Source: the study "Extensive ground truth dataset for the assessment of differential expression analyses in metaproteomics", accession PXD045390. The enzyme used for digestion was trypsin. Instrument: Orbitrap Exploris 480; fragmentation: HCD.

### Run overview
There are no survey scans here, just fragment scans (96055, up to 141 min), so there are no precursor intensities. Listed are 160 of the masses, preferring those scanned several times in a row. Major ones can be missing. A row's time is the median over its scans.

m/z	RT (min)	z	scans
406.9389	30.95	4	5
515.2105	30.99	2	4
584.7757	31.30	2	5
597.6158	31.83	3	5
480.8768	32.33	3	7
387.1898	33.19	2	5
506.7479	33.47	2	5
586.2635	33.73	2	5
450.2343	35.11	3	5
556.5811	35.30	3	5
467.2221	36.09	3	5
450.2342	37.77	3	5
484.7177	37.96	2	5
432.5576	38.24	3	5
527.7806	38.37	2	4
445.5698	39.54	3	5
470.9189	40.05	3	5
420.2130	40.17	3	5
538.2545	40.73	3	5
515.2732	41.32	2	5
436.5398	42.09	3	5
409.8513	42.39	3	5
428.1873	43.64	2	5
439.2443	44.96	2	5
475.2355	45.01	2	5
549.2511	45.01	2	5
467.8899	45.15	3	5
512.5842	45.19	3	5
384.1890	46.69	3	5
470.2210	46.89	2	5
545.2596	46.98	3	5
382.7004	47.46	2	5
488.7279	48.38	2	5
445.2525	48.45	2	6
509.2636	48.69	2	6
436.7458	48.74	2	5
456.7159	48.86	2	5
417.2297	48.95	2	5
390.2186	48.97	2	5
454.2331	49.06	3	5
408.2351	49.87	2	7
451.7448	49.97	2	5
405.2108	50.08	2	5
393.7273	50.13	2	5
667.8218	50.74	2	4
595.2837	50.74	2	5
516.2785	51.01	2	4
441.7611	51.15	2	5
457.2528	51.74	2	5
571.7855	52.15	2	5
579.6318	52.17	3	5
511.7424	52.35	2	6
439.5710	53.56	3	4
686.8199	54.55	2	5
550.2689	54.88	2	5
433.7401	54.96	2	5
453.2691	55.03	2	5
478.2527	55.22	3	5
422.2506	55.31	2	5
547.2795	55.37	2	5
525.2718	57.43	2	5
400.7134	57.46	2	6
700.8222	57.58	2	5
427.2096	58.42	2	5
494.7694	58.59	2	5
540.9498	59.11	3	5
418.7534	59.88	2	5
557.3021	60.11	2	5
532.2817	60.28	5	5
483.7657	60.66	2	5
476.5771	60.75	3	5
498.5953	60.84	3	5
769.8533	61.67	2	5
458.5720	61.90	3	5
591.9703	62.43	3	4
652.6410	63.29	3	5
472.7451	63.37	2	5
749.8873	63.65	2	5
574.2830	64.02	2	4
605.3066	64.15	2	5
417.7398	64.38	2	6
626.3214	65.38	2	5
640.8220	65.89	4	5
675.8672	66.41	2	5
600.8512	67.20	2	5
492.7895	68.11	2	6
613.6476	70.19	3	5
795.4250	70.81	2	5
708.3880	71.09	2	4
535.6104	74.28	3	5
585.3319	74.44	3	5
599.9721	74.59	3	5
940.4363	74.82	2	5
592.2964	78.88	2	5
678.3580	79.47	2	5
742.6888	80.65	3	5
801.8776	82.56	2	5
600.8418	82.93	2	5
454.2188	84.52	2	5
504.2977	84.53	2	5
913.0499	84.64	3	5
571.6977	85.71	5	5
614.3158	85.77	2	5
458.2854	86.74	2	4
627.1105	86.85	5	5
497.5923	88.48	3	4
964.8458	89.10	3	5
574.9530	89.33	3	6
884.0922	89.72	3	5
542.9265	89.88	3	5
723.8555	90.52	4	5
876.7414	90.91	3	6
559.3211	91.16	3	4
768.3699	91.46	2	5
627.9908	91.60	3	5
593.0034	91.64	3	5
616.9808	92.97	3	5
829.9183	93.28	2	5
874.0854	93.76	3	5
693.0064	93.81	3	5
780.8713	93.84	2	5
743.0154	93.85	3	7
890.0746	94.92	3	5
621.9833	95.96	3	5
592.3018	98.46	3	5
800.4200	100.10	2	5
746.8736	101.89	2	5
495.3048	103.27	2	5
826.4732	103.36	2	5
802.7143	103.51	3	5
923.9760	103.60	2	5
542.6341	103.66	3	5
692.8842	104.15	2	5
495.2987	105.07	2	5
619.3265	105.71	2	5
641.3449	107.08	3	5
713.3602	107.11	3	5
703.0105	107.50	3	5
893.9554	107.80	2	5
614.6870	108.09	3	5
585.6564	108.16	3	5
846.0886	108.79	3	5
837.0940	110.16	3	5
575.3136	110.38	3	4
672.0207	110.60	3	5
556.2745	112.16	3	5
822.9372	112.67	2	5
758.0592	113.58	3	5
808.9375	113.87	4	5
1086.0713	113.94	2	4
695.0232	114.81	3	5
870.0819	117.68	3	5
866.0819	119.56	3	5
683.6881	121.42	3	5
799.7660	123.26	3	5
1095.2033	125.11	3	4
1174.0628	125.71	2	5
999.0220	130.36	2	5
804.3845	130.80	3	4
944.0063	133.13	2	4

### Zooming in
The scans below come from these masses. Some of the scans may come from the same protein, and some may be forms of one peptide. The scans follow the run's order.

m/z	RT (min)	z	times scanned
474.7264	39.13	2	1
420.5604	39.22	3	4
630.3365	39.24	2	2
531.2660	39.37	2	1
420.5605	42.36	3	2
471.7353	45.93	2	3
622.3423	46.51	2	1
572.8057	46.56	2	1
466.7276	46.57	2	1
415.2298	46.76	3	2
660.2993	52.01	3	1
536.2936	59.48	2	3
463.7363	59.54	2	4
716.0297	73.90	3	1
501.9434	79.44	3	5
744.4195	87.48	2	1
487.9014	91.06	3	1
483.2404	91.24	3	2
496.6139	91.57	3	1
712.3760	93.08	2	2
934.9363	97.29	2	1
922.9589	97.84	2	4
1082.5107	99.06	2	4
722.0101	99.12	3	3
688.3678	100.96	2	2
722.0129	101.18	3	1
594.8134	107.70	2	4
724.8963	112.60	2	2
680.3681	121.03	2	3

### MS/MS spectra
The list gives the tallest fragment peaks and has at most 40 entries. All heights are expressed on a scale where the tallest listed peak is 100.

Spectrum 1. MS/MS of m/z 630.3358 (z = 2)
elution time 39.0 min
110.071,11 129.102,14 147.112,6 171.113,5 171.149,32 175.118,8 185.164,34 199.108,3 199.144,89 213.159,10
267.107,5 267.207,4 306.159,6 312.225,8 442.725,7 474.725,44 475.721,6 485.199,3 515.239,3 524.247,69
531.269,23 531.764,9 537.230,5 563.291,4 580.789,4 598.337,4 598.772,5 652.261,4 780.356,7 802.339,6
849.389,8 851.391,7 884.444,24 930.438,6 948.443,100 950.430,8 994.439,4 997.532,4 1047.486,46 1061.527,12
Assignment: VVIPAKDM[Oxidation]QDK
Confidence in the match: 0.99
Protein: Trigger factor (tig, Q1MHK9, Rhizobium johnstonii)
Labelled peaks: 129.102 -> y1-H2O; 147.112 -> y1; 171.149 -> a2; 185.164 -> int VI-CO; 199.144 -> b2; 213.159 -> int VI; 312.225 -> b3; 442.725 -> y8-CH4SO++; 474.725 -> y8++; 531.269 -> y9++; 537.230 -> y4; 598.337 -> prec-CH4SO++; 652.261 -> y5; 780.356 -> y6; 851.391 -> y7; 884.444 -> y8-CH4SO; 930.438 -> y8-H2O; 948.443 -> y8; 997.532 -> y9-CH4SO; 1061.527 -> y9

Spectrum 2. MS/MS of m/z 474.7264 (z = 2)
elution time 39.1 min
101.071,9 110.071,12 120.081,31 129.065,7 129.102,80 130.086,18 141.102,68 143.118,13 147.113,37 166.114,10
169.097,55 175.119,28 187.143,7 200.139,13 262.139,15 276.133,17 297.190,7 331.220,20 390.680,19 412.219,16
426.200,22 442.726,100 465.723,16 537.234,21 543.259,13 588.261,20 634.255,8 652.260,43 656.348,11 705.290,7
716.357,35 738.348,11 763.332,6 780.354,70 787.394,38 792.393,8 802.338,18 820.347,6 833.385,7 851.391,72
Relative to scan 1, the neutral mass is about 311.22 Da lighter. Recurring here: scan 1's y1, y4, y5, y6 and y7.
Assignment: PAKDM[Oxidation]QDK
Confidence in the match: 0.99
Protein: Trigger factor (tig, Q1MHK9, Rhizobium johnstonii)
Labelled peaks: 101.071 -> Q immonium; 129.102 -> y1-H2O; 130.086 -> y1-NH3; 141.102 -> a2; 147.113 -> y1; 169.097 -> b2; 200.139 -> int AK; 262.139 -> y2; 297.190 -> b3; 390.680 -> y6++; 412.219 -> b4; 426.200 -> y7++; 442.726 -> prec-CH4SO++; 465.723 -> prec-H2O++; 537.234 -> y4; 588.261 -> y5-CH4SO; 634.255 -> y5-H2O; 652.260 -> y5; 716.357 -> y6-CH4SO; 763.332 -> y6-NH3; 780.354 -> y6; 787.394 -> y7-CH4SO; 802.338 -> b7; 833.385 -> y7-H2O; 851.391 -> y7

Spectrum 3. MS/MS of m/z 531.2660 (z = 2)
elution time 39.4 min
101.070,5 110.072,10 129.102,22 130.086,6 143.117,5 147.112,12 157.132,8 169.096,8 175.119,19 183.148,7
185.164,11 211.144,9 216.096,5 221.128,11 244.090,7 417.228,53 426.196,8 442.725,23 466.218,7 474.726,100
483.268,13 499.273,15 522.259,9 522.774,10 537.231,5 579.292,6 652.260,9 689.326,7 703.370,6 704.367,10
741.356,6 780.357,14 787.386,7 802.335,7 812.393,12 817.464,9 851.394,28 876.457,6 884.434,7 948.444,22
Relative to scan 2, the neutral mass is about 113.08 Da heavier. Recurring here: scan 2's y1, y4, y5, y6, y7 and y7++.
Assignment: IPAKDM[Oxidation]QDK
Confidence in the match: 0.99
Protein: Trigger factor (tig, Q1MHK9, Rhizobium johnstonii)
Labelled peaks: 101.070 -> Q immonium; 129.102 -> y1-H2O; 130.086 -> y1-NH3; 147.112 -> y1; 169.096 -> int PA; 183.148 -> a2; 211.144 -> b2; 426.196 -> y7++; 442.725 -> y8-CH4SO++; 474.726 -> y8++; 522.259 -> prec-H2O++; 537.231 -> y4; 652.260 -> y5; 780.357 -> y6; 851.394 -> y7; 948.444 -> y8

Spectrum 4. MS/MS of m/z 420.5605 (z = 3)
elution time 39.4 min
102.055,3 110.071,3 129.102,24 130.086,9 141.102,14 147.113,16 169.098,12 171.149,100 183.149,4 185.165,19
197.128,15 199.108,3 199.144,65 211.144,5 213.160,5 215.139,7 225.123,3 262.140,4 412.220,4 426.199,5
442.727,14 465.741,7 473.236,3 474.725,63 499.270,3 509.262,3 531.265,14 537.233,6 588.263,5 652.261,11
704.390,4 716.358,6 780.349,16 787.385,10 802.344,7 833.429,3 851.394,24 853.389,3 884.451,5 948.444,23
The same neutral mass as scan 1, in a different charge state and at about the same time. The peaks in common include that scan's y1, y4, y5, y6, y7, y8, y8++ and y9++.
Assignment: VVIPAKDM[Oxidation]QDK
Confidence in the match: 0.99
Protein: Trigger factor (tig, Q1MHK9, Rhizobium johnstonii)
Labelled peaks: 129.102 -> y1-H2O; 130.086 -> y1-NH3; 141.102 -> int PA-CO; 147.113 -> y1; 169.098 -> int PA; 171.149 -> a2; 183.149 -> int IP-CO; 185.165 -> int VI-CO; 199.144 -> b2; 211.144 -> int IP; 213.160 -> int VI; 262.140 -> y2; 412.220 -> int PAKD; 426.199 -> y7++; 442.727 -> y8-CH4SO++; 473.236 -> y4-CH4SO; 474.725 -> y8++; 499.270 -> y9-CH4SO++; 531.265 -> y9++; 537.233 -> y4; 588.263 -> y5-CH4SO; 652.261 -> y5; 716.358 -> y6-CH4SO; 780.349 -> y6; 851.394 -> y7; 884.451 -> y8-CH4SO; 948.444 -> y8

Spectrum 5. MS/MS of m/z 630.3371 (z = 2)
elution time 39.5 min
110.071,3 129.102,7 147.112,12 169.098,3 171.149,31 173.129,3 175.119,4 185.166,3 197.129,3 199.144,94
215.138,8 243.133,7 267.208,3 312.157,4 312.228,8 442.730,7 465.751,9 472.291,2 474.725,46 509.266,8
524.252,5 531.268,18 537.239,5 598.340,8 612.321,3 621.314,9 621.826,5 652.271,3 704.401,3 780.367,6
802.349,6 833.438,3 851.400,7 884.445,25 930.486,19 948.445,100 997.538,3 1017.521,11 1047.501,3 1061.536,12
The same neutral mass as scan 4, at another charge and at about the same time. The peaks in common include that scan's b2, y1, y4, y5, y7, y8, y8++ and y9++.
Assignment: VVIPAKDM[Oxidation]QDK
Confidence in the match: 0.99
Protein: Trigger factor (tig, Q1MHK9, Rhizobium johnstonii)
Labelled peaks: 129.102 -> y1-H2O; 147.112 -> y1; 169.098 -> int PA; 171.149 -> a2; 199.144 -> b2; 312.228 -> b3; 442.730 -> y8-CH4SO++; 474.725 -> y8++; 531.268 -> y9++; 537.239 -> y4; 598.340 -> prec-CH4SO++; 621.826 -> prec-NH3++; 652.271 -> y5; 780.367 -> y6; 851.400 -> y7; 884.445 -> y8-CH4SO; 948.445 -> y8; 997.538 -> y9-CH4SO; 1061.536 -> y9

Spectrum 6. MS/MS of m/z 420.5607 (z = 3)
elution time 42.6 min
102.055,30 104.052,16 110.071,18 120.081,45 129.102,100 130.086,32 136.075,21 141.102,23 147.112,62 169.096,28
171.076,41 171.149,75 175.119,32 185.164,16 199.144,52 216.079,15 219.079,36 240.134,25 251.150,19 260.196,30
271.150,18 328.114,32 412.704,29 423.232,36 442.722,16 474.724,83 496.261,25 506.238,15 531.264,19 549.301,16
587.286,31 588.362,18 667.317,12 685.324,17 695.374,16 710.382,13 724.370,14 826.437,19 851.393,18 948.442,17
The same precursor as scan 4, but 3 min later. Shared peaks include that scan's b2, y1, y7, y8, y8++ and y9++.
Assignment: VVIPAKDM[Oxidation]QDK
Confidence in the match: 0.90
Protein: Trigger factor (tig, Q1MHK9, Rhizobium johnstonii)
Labelled peaks: 104.052 -> M immonium; 129.102 -> y1-H2O; 130.086 -> y1-NH3; 147.112 -> y1; 171.149 -> a2; 199.144 -> b2; 442.722 -> y8-CH4SO++; 474.724 -> y8++; 531.264 -> y9++; 851.393 -> y7; 948.442 -> y8

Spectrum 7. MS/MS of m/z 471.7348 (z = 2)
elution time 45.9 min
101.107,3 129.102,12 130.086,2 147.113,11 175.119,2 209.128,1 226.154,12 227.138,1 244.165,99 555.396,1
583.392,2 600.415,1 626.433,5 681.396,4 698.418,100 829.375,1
Assignment: ITM[Oxidation]DYVGK
Confidence in the match: 0.90
Protein: Trigger factor (tig, Q1MHK9, Rhizobium johnstonii)
Labelled peaks: 101.107 -> K immonium; 129.102 -> y1-H2O; 130.086 -> y1-NH3; 147.113 -> y1; 829.375 -> y7

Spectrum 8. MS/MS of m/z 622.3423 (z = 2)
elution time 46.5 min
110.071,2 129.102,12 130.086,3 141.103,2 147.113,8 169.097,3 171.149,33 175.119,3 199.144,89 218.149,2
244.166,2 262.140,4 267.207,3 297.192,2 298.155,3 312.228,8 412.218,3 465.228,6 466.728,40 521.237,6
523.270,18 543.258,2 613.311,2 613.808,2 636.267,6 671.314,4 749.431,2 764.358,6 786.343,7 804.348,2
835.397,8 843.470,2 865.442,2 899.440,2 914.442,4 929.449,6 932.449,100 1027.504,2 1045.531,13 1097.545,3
Relative to scan 1, this peptide measures about 15.99 Da lighter. Shared peaks include scan 1's b2, b3 and y1. Shifted by that mass: scan 1's y4 to 521.237, y5 to 636.267, y6 to 764.358, y7 to 835.397, y8 to 932.449.
Assignment: VVIPAKDMQDK
Confidence in the match: 0.99
Protein: Trigger factor (tig, Q1MHK9, Rhizobium johnstonii)
Labelled peaks: 129.102 -> y1-H2O; 130.086 -> y1-NH3; 141.103 -> int PA-CO; 147.113 -> y1; 169.097 -> int PA; 171.149 -> a2; 199.144 -> b2; 262.140 -> y2; 297.192 -> int PAK; 312.228 -> b3; 412.218 -> int PAKD; 466.728 -> y8++; 521.237 -> y4; 523.270 -> y9++; 543.258 -> int PAKDM; 636.267 -> y5; 671.314 -> int PAKDMQ; 764.358 -> y6; 835.397 -> y7; 914.442 -> y8-H2O; 932.449 -> y8; 1045.531 -> y9

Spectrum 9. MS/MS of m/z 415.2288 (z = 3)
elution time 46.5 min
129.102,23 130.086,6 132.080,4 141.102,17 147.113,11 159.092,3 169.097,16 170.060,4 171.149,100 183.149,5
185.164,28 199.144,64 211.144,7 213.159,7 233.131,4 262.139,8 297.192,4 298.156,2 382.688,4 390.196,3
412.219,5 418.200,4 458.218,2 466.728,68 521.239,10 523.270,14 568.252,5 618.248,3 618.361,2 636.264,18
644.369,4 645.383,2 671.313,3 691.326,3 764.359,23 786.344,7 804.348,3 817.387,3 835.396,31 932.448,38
Same neutral mass as scan 8, in a different charge state and at about the same time. Recurring here: that scan's y2, y4, y5, y6, y7, y8, y8++ and y9++.
Assignment: VVIPAKDMQDK
Confidence in the match: 0.99
Protein: Trigger factor (tig, Q1MHK9, Rhizobium johnstonii)
Labelled peaks: 129.102 -> y1-H2O; 130.086 -> y1-NH3; 141.102 -> int PA-CO; 147.113 -> y1; 169.097 -> int PA; 171.149 -> a2; 183.149 -> int IP-CO; 185.164 -> int VI-CO; 199.144 -> b2; 211.144 -> int IP; 213.159 -> int VI; 262.139 -> y2; 297.192 -> int PAK; 390.196 -> y3; 412.219 -> int PAKD; 418.200 -> y7++; 458.218 -> y8-NH3++; 466.728 -> y8++; 521.239 -> y4; 523.270 -> y9++; 618.248 -> y5-H2O; 636.264 -> y5; 671.313 -> int PAKDMQ; 764.359 -> y6; 817.387 -> y7-H2O; 835.396 -> y7; 932.448 -> y8

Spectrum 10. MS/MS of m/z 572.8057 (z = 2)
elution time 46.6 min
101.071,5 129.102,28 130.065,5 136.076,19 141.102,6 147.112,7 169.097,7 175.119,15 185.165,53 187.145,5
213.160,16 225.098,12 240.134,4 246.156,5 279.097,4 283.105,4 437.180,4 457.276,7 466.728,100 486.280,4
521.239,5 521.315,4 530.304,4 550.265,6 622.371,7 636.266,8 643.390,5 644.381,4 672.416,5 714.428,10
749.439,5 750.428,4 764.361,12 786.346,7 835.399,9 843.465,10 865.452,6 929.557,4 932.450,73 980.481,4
Compared with scan 9, the neutral mass is about 99.07 Da lighter. The peaks in common include scan 9's y1, y4, y5, y6, y7, y8 and y8++.
Assignment: VIPAKDMQDK
Confidence in the match: 0.99
Protein: Trigger factor (tig, Q1MHK9, Rhizobium johnstonii)
Labelled peaks: 101.071 -> Q immonium; 129.102 -> y1-H2O; 141.102 -> int PA-CO; 147.112 -> y1; 169.097 -> int PA; 185.165 -> a2; 213.160 -> b2; 466.728 -> y8++; 521.239 -> y4; 636.266 -> y5; 764.361 -> y6; 835.399 -> y7; 865.452 -> b8-H2O; 932.450 -> y8; 980.481 -> b9-H2O

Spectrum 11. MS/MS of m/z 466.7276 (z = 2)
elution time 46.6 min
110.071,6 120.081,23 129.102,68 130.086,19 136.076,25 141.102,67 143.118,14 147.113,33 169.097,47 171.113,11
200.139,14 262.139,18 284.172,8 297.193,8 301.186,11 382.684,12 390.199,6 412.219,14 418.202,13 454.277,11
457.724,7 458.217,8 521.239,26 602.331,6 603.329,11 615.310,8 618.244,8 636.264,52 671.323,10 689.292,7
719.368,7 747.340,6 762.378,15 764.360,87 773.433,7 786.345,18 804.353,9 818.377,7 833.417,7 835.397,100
Relative to scan 2, this peptide measures about 16.00 Da lighter. The peaks in common include scan 2's b2, b3, b4, y1 and y2. Moved by the same mass, divided by the ion's charge: that scan's b7 to 786.345, y4 to 521.239, y5 to 636.264, y6 to 764.360, y6++ to 382.684.
Assignment: PAKDMQDK
Confidence in the match: 0.99
Protein: Trigger factor (tig, Q1MHK9, Rhizobium johnstonii)
Labelled peaks: 129.102 -> y1-H2O; 130.086 -> y1-NH3; 141.102 -> a2; 147.113 -> y1; 169.097 -> b2; 200.139 -> int AK; 262.139 -> y2; 297.193 -> b3; 382.684 -> y6++; 390.199 -> y3; 412.219 -> b4; 418.202 -> y7++; 457.724 -> prec-H2O++; 458.217 -> prec-NH3++; 521.239 -> y4; 636.264 -> y5; 671.323 -> b6; 747.340 -> y6-NH3; 764.360 -> y6; 786.345 -> b7; 818.377 -> y7-NH3; 835.397 -> y7

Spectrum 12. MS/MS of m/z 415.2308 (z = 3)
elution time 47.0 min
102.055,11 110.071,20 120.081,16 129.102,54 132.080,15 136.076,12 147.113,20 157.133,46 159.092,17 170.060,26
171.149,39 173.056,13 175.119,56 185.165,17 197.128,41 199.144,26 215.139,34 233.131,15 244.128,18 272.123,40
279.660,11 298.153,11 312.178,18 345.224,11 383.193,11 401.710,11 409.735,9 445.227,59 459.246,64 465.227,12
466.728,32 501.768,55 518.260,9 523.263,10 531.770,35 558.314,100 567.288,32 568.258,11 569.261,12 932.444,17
Same neutral mass as scan 8, at another charge and at about the same time. The peaks in common include scan 8's b2, y1, y8, y8++ and y9++.
Assignment: VVIPAKDMQDK
Confidence in the match: 0.90
Protein: Trigger factor (tig, Q1MHK9, Rhizobium johnstonii)
Labelled peaks: 129.102 -> y1-H2O; 147.113 -> y1; 171.149 -> a2; 199.144 -> b2; 244.128 -> y2-H2O; 466.728 -> y8++; 523.263 -> y9++; 932.444 -> y8

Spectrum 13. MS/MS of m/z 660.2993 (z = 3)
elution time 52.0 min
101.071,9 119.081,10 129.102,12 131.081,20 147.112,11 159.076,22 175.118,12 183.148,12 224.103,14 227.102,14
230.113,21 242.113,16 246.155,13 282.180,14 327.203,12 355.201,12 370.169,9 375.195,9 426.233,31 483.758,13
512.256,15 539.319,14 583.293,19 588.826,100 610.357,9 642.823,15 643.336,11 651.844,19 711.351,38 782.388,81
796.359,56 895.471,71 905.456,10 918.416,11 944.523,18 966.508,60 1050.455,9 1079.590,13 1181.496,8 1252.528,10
Assignment: SATQPEIAMTEDKDEADK
Confidence in the match: 0.90
Protein: Trigger factor (tig, Q1MHK9, Rhizobium johnstonii)
Labelled peaks: 101.071 -> Q immonium; 129.102 -> y1-H2O; 131.081 -> a2; 147.112 -> y1; 159.076 -> b2; 242.113 -> b3-H2O; 370.169 -> b4-H2O; 796.359 -> y14++; 1050.455 -> y9; 1181.496 -> y10; 1252.528 -> y11
Probable second peptide in the scan: GSPLALAQAHEAR (2+, m/z 660.85): 175.118 -> y1; 246.155 -> y2; 375.195 -> y3; 426.233 -> b5; 512.256 -> y4; 539.319 -> b6; 583.293 -> y5; 610.357 -> b7; 711.351 -> y6; 782.388 -> y7; 895.471 -> y8; 966.508 -> y9; 1079.590 -> y10

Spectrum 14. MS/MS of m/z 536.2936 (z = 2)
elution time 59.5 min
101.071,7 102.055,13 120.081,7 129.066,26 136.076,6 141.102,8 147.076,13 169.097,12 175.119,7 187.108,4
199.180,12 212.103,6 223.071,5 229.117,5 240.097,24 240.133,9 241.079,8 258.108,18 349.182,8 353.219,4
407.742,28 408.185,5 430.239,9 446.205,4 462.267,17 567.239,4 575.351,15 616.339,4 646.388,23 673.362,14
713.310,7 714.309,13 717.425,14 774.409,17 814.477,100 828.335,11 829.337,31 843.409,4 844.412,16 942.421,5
Assignment: EQPAAILSSR
Confidence in the match: 0.99
Protein: Trigger factor (tig, Q1MHK9, Rhizobium johnstonii)
Labelled peaks: 101.071 -> Q immonium; 102.055 -> a1; 141.102 -> int PA-CO; 169.097 -> int PA; 175.119 -> y1; 240.097 -> b2-H2O; 240.133 -> int PAA; 241.079 -> b2-NH3; 258.108 -> b2; 349.182 -> y3; 353.219 -> int PAAI; 407.742 -> y8++; 408.185 -> b4-H2O; 462.267 -> y4; 575.351 -> y5; 646.388 -> y6; 717.425 -> y7; 814.477 -> y8

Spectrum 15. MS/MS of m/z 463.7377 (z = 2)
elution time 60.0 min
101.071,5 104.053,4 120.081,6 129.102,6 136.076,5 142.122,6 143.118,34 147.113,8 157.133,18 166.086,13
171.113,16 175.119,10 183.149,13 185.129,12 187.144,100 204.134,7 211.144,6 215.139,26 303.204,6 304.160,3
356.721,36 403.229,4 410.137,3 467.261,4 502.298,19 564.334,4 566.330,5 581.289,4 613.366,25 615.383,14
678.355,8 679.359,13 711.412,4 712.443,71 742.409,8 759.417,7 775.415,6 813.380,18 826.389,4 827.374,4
Assignment: ITMDYVGK
Confidence in the match: 0.99
Protein: Trigger factor (tig, Q1MHK9, Rhizobium johnstonii)
Labelled peaks: 104.053 -> M immonium; 129.102 -> y1-H2O; 136.076 -> Y immonium; 147.113 -> y1; 187.144 -> a2; 204.134 -> y2; 215.139 -> b2; 303.204 -> y3; 410.137 -> int MDY; 581.289 -> y5; 813.380 -> y7

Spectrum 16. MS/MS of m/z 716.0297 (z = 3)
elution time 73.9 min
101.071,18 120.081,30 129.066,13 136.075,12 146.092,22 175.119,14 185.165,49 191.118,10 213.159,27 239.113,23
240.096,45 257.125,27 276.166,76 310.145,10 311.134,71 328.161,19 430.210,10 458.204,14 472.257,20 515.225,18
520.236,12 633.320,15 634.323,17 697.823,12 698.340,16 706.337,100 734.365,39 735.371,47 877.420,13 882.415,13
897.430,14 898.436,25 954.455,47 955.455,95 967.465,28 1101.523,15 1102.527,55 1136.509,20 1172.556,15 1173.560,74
Assignment: IVAVDNNSSDHTVAVLNSYK
Confidence in the match: 0.60
Protein: Glycosyltransferase (pssH, Q1MD39, Rhizobium johnstonii), if the peptide is right
Labelled peaks: 136.075 -> Y immonium; 185.165 -> a2; 213.159 -> b2; 882.415 -> y16++; 967.465 -> y18++
Probable second peptide in the scan: QQAFGYTLEDTR (2+, m/z 714.84): 175.119 -> y1; 257.125 -> b2; 276.166 -> y2; 328.161 -> b3; 520.236 -> y4; 633.320 -> y5; 734.365 -> y6; 897.430 -> y7; 954.455 -> y8; 1101.523 -> y9; 1172.556 -> y10

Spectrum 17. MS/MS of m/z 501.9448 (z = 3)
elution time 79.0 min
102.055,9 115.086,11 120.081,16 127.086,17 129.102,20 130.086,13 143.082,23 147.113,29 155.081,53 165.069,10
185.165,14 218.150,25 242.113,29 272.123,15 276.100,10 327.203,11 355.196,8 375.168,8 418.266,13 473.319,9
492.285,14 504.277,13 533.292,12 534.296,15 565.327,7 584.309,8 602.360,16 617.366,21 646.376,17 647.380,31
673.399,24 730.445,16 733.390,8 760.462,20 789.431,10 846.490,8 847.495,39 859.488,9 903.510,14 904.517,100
Assignment: M[Oxidation]QVIETLAEGLKR
Confidence in the match: 0.90
Protein: Trigger factor (tig, Q1MHK9, Rhizobium johnstonii)
Labelled peaks: 102.055 -> E immonium; 276.100 -> b2; 375.168 -> b3; 473.319 -> y4; 565.327 -> y10++; 602.360 -> y5; 673.399 -> y6

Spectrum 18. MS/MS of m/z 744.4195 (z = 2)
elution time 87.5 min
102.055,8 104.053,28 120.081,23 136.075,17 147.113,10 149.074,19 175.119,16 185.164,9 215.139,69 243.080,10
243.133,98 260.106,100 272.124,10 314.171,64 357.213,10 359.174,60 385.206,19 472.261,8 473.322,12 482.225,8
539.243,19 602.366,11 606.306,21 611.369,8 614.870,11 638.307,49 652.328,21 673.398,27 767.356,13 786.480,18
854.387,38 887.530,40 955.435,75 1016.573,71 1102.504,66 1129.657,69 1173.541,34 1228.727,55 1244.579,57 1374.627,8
Against scan 17, this peptide measures about 15.99 Da lighter. The peaks in common include scan 17's y4, y5 and y6. Shifted by that mass: that scan's b2 to 260.106, b3 to 359.174.
Assignment: MQVIETLAEGLKR
Confidence in the match: 0.99
Protein: Trigger factor (tig, Q1MHK9, Rhizobium johnstonii)
Labelled peaks: 102.055 -> E immonium; 104.053 -> M immonium; 175.119 -> y1; 215.139 -> int TL; 243.080 -> b2-NH3; 260.106 -> b2; 359.174 -> b3; 472.261 -> b4; 473.322 -> y4; 602.366 -> y5; 614.870 -> y11++; 673.398 -> y6; 786.480 -> y7; 887.530 -> y8; 1016.573 -> y9; 1129.657 -> y10; 1228.727 -> y11
Probable second peptide in the scan: LEAAFTSDLGGYDK (2+, m/z 743.86): 147.113 -> y1; 243.133 -> b2; 314.171 -> b3; 385.206 -> b4; 482.225 -> y4; 539.243 -> y5; 652.328 -> y6; 767.356 -> y7; 854.387 -> y8; 955.435 -> y9; 1102.504 -> y10; 1173.541 -> y11; 1244.579 -> y12

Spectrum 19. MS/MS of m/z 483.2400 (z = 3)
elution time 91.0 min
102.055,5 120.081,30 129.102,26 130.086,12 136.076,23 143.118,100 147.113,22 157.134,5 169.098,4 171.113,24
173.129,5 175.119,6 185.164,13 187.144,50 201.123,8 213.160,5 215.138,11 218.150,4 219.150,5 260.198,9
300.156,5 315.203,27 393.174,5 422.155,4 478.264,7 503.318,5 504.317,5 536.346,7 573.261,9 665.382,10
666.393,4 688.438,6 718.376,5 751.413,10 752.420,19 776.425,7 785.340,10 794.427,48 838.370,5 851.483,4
Assignment: TITVTFPADYPAK + an aluminium ion in place of three protons (+23.958 Da) (site open)
Confidence in the match: 0.90
Protein: Trigger factor (tig, Q1MHK9, Rhizobium johnstonii)
Labelled peaks: 120.081 -> F immonium; 129.102 -> y1-H2O; 130.086 -> y1-NH3; 136.076 -> Y immonium; 147.113 -> y1; 187.144 -> a2; 201.123 -> y2-NH3; 215.138 -> b2; 218.150 -> y2; 315.203 -> y3; 393.174 -> y7++; 478.264 -> y4; 785.340 -> y7

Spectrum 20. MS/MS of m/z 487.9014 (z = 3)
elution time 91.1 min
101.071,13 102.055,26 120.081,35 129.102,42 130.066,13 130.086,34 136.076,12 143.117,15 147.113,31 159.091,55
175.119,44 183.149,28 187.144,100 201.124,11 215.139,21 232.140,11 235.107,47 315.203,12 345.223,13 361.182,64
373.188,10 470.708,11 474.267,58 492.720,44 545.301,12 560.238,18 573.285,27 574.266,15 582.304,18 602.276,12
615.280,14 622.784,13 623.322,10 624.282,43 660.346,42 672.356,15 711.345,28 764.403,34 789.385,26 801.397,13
Assignment: TITVTFPADYPAK and a calcium ion in place of two protons (+37.947 Da), position not fixed by the fragments
Confidence in the match: 0.35
Protein: Trigger factor (tig, Q1MHK9, Rhizobium johnstonii), if the peptide is right
Labelled peaks: 120.081 -> F immonium; 129.102 -> y1-H2O; 130.086 -> y1-NH3; 136.076 -> Y immonium; 147.113 -> y1; 187.144 -> a2; 201.124 -> y2-NH3; 215.139 -> b2; 315.203 -> y3; 615.280 -> y11-H2O++; 624.282 -> y11++

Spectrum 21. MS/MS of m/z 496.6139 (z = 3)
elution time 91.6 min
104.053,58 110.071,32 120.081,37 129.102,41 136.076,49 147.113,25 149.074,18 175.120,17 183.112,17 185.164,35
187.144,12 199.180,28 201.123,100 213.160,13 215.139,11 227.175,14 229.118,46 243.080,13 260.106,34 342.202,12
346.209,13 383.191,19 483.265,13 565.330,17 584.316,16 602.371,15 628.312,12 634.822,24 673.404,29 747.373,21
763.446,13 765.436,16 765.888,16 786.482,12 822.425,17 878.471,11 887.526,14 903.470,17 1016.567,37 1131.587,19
The same neutral mass as scan 18, at another charge, but 4 min later. Recurring here: scan 18's b2, y1, y5, y6, y7, y8 and y9.
Assignment: MQVIETLAEGLKR
Confidence in the match: 0.99
Protein: Trigger factor (tig, Q1MHK9, Rhizobium johnstonii)
Labelled peaks: 104.053 -> M immonium; 175.120 -> y1; 243.080 -> b2-NH3; 260.106 -> b2; 565.330 -> y10++; 602.371 -> y5; 673.404 -> y6; 786.482 -> y7; 887.526 -> y8; 1016.567 -> y9
Probable second peptide in the scan: IDILYVHDLGVYTHGAAK (4+, m/z 497.02): 147.113 -> y1; 229.118 -> b2; 342.202 -> b3; 346.209 -> y4; 483.265 -> y5; 584.316 -> y6; 747.373 -> y7; 903.470 -> y9

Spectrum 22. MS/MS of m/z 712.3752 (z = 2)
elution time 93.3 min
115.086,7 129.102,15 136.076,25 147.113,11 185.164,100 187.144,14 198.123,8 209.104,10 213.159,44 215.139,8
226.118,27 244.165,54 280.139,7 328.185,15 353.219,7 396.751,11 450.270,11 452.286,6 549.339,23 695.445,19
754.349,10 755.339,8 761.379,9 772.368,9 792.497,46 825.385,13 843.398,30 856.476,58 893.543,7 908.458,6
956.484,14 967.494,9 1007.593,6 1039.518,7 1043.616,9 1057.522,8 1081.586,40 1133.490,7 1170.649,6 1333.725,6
Relative to scan 19, the neutral mass is about 23.96 Da lighter. Recurring here: scan 19's b2 and y1. Shifted by that mass: that scan's y7 to 761.379.
Assignment: TITVTFPADYPAK
Confidence in the match: 0.85
Protein: Trigger factor (tig, Q1MHK9, Rhizobium johnstonii)
Labelled peaks: 129.102 -> y1-H2O; 136.076 -> Y immonium; 147.113 -> y1; 187.144 -> a2; 215.139 -> b2; 761.379 -> y7; 908.458 -> y8
Probable second peptide in the scan: LVDFSNKYYNTPPAIAVPK (3+, m/z 713.05): 213.159 -> b2; 244.165 -> y2; 328.185 -> b3; 695.445 -> y7; 792.497 -> y8; 893.543 -> y9; 967.494 -> b8; 1007.593 -> y10; 1170.649 -> y11

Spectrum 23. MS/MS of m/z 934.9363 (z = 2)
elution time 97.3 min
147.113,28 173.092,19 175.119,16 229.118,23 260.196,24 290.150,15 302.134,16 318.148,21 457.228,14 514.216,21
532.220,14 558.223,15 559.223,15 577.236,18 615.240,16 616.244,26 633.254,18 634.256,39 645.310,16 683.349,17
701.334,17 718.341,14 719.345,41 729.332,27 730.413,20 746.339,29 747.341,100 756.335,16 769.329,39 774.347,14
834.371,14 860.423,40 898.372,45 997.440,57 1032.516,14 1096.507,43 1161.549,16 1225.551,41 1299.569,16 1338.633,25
Assignment: unassigned

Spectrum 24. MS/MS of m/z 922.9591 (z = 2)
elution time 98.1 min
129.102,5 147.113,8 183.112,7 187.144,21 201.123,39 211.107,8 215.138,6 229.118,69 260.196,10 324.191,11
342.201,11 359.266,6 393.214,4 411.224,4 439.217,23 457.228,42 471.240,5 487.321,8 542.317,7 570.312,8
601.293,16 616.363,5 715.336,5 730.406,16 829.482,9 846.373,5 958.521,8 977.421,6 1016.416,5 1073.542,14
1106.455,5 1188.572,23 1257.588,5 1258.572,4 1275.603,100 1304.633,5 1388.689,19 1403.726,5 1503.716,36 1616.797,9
Assignment: EVIDISDDEVNEQVLK
Confidence in the match: 0.99
Protein: Trigger factor (tig, Q1MHK9, Rhizobium johnstonii)
Labelled peaks: 129.102 -> y1-H2O; 147.113 -> y1; 201.123 -> a2; 211.107 -> b2-H2O; 229.118 -> b2; 260.196 -> y2; 324.191 -> b3-H2O; 342.201 -> b3; 359.266 -> y3; 439.217 -> b4-H2O; 457.228 -> b4; 487.321 -> y4; 542.317 -> a5; 570.312 -> b5; 616.363 -> y5; 730.406 -> y6; 829.482 -> y7; 958.521 -> y8; 1073.542 -> y9; 1188.572 -> y10; 1257.588 -> y11-H2O; 1258.572 -> y11-NH3; 1275.603 -> y11; 1388.689 -> y12; 1503.716 -> y13; 1616.797 -> y14

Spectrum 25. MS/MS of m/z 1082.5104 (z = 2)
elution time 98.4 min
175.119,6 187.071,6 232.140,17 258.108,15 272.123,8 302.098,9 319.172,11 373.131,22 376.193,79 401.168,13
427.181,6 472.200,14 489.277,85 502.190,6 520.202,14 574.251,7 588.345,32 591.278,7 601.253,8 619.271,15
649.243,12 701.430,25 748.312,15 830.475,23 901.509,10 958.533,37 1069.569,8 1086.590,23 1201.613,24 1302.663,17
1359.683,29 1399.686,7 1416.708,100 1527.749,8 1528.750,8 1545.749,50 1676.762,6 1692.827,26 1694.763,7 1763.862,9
Assignment: VDGEAFEGGTDQGAELVLGSGR
Confidence in the match: 0.99
Protein: Trigger factor (tig, Q1MHK9, Rhizobium johnstonii)
Labelled peaks: 175.119 -> y1; 187.071 -> int GE; 232.140 -> y2; 258.108 -> int GEA; 272.123 -> b3; 302.098 -> int DGE; 319.172 -> y3; 376.193 -> y4; 401.168 -> b4; 472.200 -> b5; 489.277 -> y5; 588.345 -> y6; 591.278 -> a6; 619.271 -> b6; 701.430 -> y7; 748.312 -> b7; 830.475 -> y8; 901.509 -> y9; 958.533 -> y10; 1069.569 -> y11-NH3; 1086.590 -> y11; 1201.613 -> y12; 1302.663 -> y13; 1359.683 -> y14; 1399.686 -> y15-NH3; 1416.708 -> y15; 1527.749 -> y16-H2O; 1528.750 -> y16-H2O M+1; 1545.749 -> y16; 1692.827 -> y17; 1763.862 -> y18

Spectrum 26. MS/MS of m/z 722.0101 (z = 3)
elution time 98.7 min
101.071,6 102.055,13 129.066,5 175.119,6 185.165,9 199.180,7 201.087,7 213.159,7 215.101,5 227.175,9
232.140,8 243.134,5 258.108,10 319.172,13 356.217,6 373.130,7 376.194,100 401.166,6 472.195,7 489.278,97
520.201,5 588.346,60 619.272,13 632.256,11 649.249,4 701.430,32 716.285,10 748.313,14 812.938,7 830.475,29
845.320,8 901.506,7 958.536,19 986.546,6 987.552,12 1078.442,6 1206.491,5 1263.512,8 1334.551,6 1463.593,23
Same neutral mass as scan 25, at another charge and at about the same time. Recurring here: scan 25's y3, y4, y5, y6, y7, y8, y9 and y10.
Assignment: VDGEAFEGGTDQGAELVLGSGR
Confidence in the match: 0.99
Protein: Trigger factor (tig, Q1MHK9, Rhizobium johnstonii)
Labelled peaks: 101.071 -> Q immonium; 102.055 -> E immonium; 129.066 -> int GA; 175.119 -> y1; 185.165 -> int LV-CO; 201.087 -> int EA; 213.159 -> int LV; 215.101 -> b2; 232.140 -> y2; 243.134 -> int EL; 258.108 -> int GEA; 319.172 -> y3; 376.194 -> y4; 401.166 -> b4; 489.278 -> y5; 588.346 -> y6; 619.272 -> b6; 701.430 -> y7; 748.313 -> b7; 830.475 -> y8; 901.506 -> y9; 958.536 -> y10; 1078.442 -> b11; 1206.491 -> b12; 1263.512 -> b13; 1334.551 -> b14; 1463.593 -> b15

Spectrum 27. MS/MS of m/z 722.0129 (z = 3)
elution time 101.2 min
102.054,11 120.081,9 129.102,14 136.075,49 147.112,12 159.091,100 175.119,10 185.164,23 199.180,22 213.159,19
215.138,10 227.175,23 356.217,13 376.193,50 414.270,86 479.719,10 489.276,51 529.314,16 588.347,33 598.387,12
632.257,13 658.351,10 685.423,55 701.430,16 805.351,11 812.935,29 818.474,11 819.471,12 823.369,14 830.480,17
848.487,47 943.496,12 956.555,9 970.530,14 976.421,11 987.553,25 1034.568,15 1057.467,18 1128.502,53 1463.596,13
The same precursor as scan 26, but 2 min later. Shared peaks include that scan's b15, y1, y4, y5, y6, y7 and y8.
Assignment: VDGEAFEGGTDQGAELVLGSGR
Confidence in the match: 0.90
Protein: Trigger factor (tig, Q1MHK9, Rhizobium johnstonii)
Labelled peaks: 102.054 -> E immonium; 120.081 -> F immonium; 175.119 -> y1; 376.193 -> y4; 489.276 -> y5; 588.347 -> y6; 701.430 -> y7; 805.351 -> b8; 830.480 -> y8; 1463.596 -> b15
Probable second peptide in the scan: VGAQHSQDYAAWYSAIPGLK (3+, m/z 721.36): 147.112 -> y1; 414.270 -> y4; 685.423 -> y7; 823.369 -> b8; 848.487 -> y8; 1034.568 -> y9; 1057.467 -> b10; 1128.502 -> b11

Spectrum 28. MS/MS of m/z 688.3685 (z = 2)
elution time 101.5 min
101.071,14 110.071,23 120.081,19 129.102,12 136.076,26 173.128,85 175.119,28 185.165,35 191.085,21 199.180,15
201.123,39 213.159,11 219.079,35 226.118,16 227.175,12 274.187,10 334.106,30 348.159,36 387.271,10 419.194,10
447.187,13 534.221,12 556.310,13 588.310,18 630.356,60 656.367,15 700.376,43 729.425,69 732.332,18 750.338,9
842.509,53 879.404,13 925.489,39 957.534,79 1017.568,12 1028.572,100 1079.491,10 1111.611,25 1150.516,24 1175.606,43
Assignment: SIM[Oxidation]ADLVNEIVR
Confidence in the match: 0.99
Protein: Trigger factor (tig, Q1MHK9, Rhizobium johnstonii)
Labelled peaks: 173.128 -> a2; 175.119 -> y1; 185.165 -> int LV-CO; 191.085 -> int M[Oxidation]A-CO; 201.123 -> b2; 213.159 -> int LV; 219.079 -> int M[Oxidation]A; 274.187 -> y2; 334.106 -> int M[Oxidation]AD; 348.159 -> b3; 387.271 -> y3; 419.194 -> b4; 447.187 -> int IM[Oxidation]AD; 534.221 -> b5; 556.310 -> y10-CH4SO++; 588.310 -> y10++; 630.356 -> y5; 656.367 -> prec-CH4SO++; 729.425 -> y6; 842.509 -> y7; 957.534 -> y8; 1028.572 -> y9; 1111.611 -> y10-CH4SO; 1175.606 -> y10

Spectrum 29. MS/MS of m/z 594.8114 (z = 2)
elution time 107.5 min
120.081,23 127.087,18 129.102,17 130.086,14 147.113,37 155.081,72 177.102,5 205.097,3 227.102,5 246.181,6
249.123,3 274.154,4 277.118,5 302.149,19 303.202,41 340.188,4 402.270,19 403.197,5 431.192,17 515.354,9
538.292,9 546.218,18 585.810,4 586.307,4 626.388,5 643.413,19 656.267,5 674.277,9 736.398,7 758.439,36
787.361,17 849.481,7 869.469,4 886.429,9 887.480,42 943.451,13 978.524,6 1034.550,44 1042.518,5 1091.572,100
Assignment: PGFEDQLVGVK
Confidence in the match: 0.90
Protein: Trigger factor (tig, Q1MHK9, Rhizobium johnstonii)
Labelled peaks: 120.081 -> F immonium; 127.087 -> a2; 129.102 -> y1-H2O; 130.086 -> y1-NH3; 147.113 -> y1; 155.081 -> b2; 177.102 -> int GF-CO; 205.097 -> int GF; 246.181 -> y2; 249.123 -> int FE-CO; 274.154 -> a3; 277.118 -> int FE; 302.149 -> b3; 303.202 -> y3; 402.270 -> y4; 403.197 -> a4; 431.192 -> b4; 515.354 -> y5; 546.218 -> b5; 585.810 -> prec-H2O++; 586.307 -> prec-NH3++; 626.388 -> y6-NH3; 643.413 -> y6; 656.267 -> b6-H2O; 674.277 -> b6; 758.439 -> y7; 787.361 -> b7; 869.469 -> y8-H2O; 886.429 -> b8; 887.480 -> y8; 943.451 -> b9; 1034.550 -> y9; 1042.518 -> b10; 1091.572 -> y10

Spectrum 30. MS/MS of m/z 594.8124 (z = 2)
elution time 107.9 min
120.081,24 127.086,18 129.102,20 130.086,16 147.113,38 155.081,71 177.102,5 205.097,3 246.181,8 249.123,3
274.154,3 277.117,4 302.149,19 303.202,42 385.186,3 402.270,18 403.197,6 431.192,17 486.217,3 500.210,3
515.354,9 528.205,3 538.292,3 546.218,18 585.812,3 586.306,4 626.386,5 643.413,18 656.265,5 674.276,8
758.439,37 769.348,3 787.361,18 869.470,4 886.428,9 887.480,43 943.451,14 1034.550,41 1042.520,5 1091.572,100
The same precursor as scan 29 and at about the same time. Recurring here: scan 29's y3, y4, y5, y6, y7, y8, y9 and y10.
Assignment: PGFEDQLVGVK
Confidence in the match: 0.99
Protein: Trigger factor (tig, Q1MHK9, Rhizobium johnstonii)
Labelled peaks: 120.081 -> F immonium; 127.086 -> a2; 129.102 -> y1-H2O; 130.086 -> y1-NH3; 147.113 -> y1; 155.081 -> b2; 177.102 -> int GF-CO; 205.097 -> int GF; 246.181 -> y2; 249.123 -> int FE-CO; 274.154 -> a3; 277.117 -> int FE; 302.149 -> b3; 303.202 -> y3; 402.270 -> y4; 403.197 -> a4; 431.192 -> b4; 486.217 -> int EDQL; 515.354 -> y5; 528.205 -> b5-H2O; 546.218 -> b5; 585.812 -> prec-H2O++; 586.306 -> prec-NH3++; 626.386 -> y6-NH3; 643.413 -> y6; 656.265 -> b6-H2O; 674.276 -> b6; 758.439 -> y7; 769.348 -> b7-H2O; 787.361 -> b7; 869.470 -> y8-H2O; 886.428 -> b8; 887.480 -> y8; 943.451 -> b9; 1034.550 -> y9; 1042.520 -> b10; 1091.572 -> y10

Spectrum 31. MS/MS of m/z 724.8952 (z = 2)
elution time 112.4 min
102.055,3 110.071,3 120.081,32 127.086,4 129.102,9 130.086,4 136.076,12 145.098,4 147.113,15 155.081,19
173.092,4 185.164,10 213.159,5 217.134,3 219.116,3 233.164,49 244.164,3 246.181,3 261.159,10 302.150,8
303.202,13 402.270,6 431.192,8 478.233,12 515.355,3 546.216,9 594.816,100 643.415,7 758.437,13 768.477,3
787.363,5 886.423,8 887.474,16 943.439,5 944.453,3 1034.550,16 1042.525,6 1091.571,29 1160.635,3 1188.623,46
Compared with scan 30, the neutral mass is about 260.17 Da heavier. The peaks in common include scan 30's y3, y4, y5, y6, y7, y8, y9 and y10.
Assignment: FIPGFEDQLVGVK
Confidence in the match: 0.99
Protein: Trigger factor (tig, Q1MHK9, Rhizobium johnstonii)
Labelled peaks: 102.055 -> E immonium; 120.081 -> F immonium; 127.086 -> int PG-CO; 129.102 -> y1-H2O; 130.086 -> y1-NH3; 147.113 -> y1; 155.081 -> int PG; 185.164 -> int LV-CO; 213.159 -> int LV; 233.164 -> a2; 246.181 -> y2; 261.159 -> b2; 302.150 -> int PGF; 303.202 -> y3; 402.270 -> y4; 431.192 -> int PGFE; 515.355 -> y5; 546.216 -> int PGFED; 594.816 -> y11++; 643.415 -> y6; 758.437 -> y7; 887.474 -> y8; 1034.550 -> y9; 1091.571 -> y10; 1188.623 -> y11

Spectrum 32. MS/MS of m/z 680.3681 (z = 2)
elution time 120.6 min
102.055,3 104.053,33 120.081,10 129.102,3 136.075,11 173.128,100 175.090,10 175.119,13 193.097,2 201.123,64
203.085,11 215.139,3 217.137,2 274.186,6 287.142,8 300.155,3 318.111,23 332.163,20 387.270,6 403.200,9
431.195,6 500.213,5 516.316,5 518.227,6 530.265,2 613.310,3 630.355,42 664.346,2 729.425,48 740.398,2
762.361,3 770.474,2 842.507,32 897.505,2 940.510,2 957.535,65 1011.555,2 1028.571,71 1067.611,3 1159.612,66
Against scan 28, the neutral mass is about 16.00 Da lighter. The peaks in common include scan 28's y1, y2, y3, y5, y6, y7, y8 and y9. Moved by the same mass: scan 28's b3 to 332.163, b4 to 403.200, b5 to 518.227, y10 to 1159.612.
Assignment: SIMADLVNEIVR
Confidence in the match: 0.99
Protein: Trigger factor (tig, Q1MHK9, Rhizobium johnstonii)
Labelled peaks: 102.055 -> E immonium; 104.053 -> M immonium; 173.128 -> a2; 175.090 -> int MA-CO; 175.119 -> y1; 201.123 -> b2; 203.085 -> int MA; 274.186 -> y2; 300.155 -> int ADL; 318.111 -> int MAD; 332.163 -> b3; 387.270 -> y3; 403.200 -> b4; 431.195 -> int IMAD; 500.213 -> b5-H2O; 516.316 -> y4; 518.227 -> b5; 630.355 -> y5; 729.425 -> y6; 842.507 -> y7; 940.510 -> y8-NH3; 957.535 -> y8; 1028.571 -> y9; 1159.612 -> y10

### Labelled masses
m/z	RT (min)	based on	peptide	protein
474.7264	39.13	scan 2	PAKDM[Oxidation]QDK	tig
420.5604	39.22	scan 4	VVIPAKDM[Oxidation]QDK	tig
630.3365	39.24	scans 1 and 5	VVIPAKDM[Oxidation]QDK	tig
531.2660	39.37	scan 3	IPAKDM[Oxidation]QDK	tig
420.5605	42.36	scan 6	VVIPAKDM[Oxidation]QDK	tig
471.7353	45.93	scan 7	ITM[Oxidation]DYVGK	tig
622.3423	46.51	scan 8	VVIPAKDMQDK	tig
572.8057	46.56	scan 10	VIPAKDMQDK	tig
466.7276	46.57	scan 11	PAKDMQDK	tig
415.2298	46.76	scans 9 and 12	VVIPAKDMQDK	tig
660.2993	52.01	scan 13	SATQPEIAMTEDKDEADK	tig
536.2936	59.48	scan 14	EQPAAILSSR	tig
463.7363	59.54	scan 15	ITMDYVGK	tig
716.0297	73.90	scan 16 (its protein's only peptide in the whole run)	IVAVDNNSSDHTVAVLNSYK (uncertain)	pssH, if the peptide is right (rests on one peptide)
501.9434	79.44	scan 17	M[Oxidation]QVIETLAEGLKR	tig
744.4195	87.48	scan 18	MQVIETLAEGLKR	tig
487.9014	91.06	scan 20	TITVTFPADYPAK and a calcium ion in place of two protons (+37.947 Da), position not fixed by the fragments (only a guess)	tig, if the peptide is right
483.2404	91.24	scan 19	TITVTFPADYPAK plus an aluminium ion in place of three protons (+23.958 Da), site not determined	tig
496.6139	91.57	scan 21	MQVIETLAEGLKR	tig
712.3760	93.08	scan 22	TITVTFPADYPAK	tig
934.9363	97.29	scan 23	unlabelled	-
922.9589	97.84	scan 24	EVIDISDDEVNEQVLK	tig
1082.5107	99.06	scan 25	VDGEAFEGGTDQGAELVLGSGR	tig
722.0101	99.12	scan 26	VDGEAFEGGTDQGAELVLGSGR	tig
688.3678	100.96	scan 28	SIM[Oxidation]ADLVNEIVR	tig
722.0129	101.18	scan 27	VDGEAFEGGTDQGAELVLGSGR	tig
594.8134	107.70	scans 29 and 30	PGFEDQLVGVK	tig
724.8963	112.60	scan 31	FIPGFEDQLVGVK	tig
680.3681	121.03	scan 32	SIMADLVNEIVR	tig

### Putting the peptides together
- Scans 1, 2, 3, 4, 5, 6, 7, 8, 9, 10, 11, 12, 13, 14, 15, 17, 18, 19, 21, 22, 24, 25, 26, 27, 28, 29, 30, 31 and 32: 14 peptides of Trigger factor (tig, Q1MHK9, Rhizobium johnstonii). These scans cover residues 1-13, 17-27, 61-82, 86-103, 136-151, 172-214 and 220-232 of its 494 residues. Scan 20 may belong here too.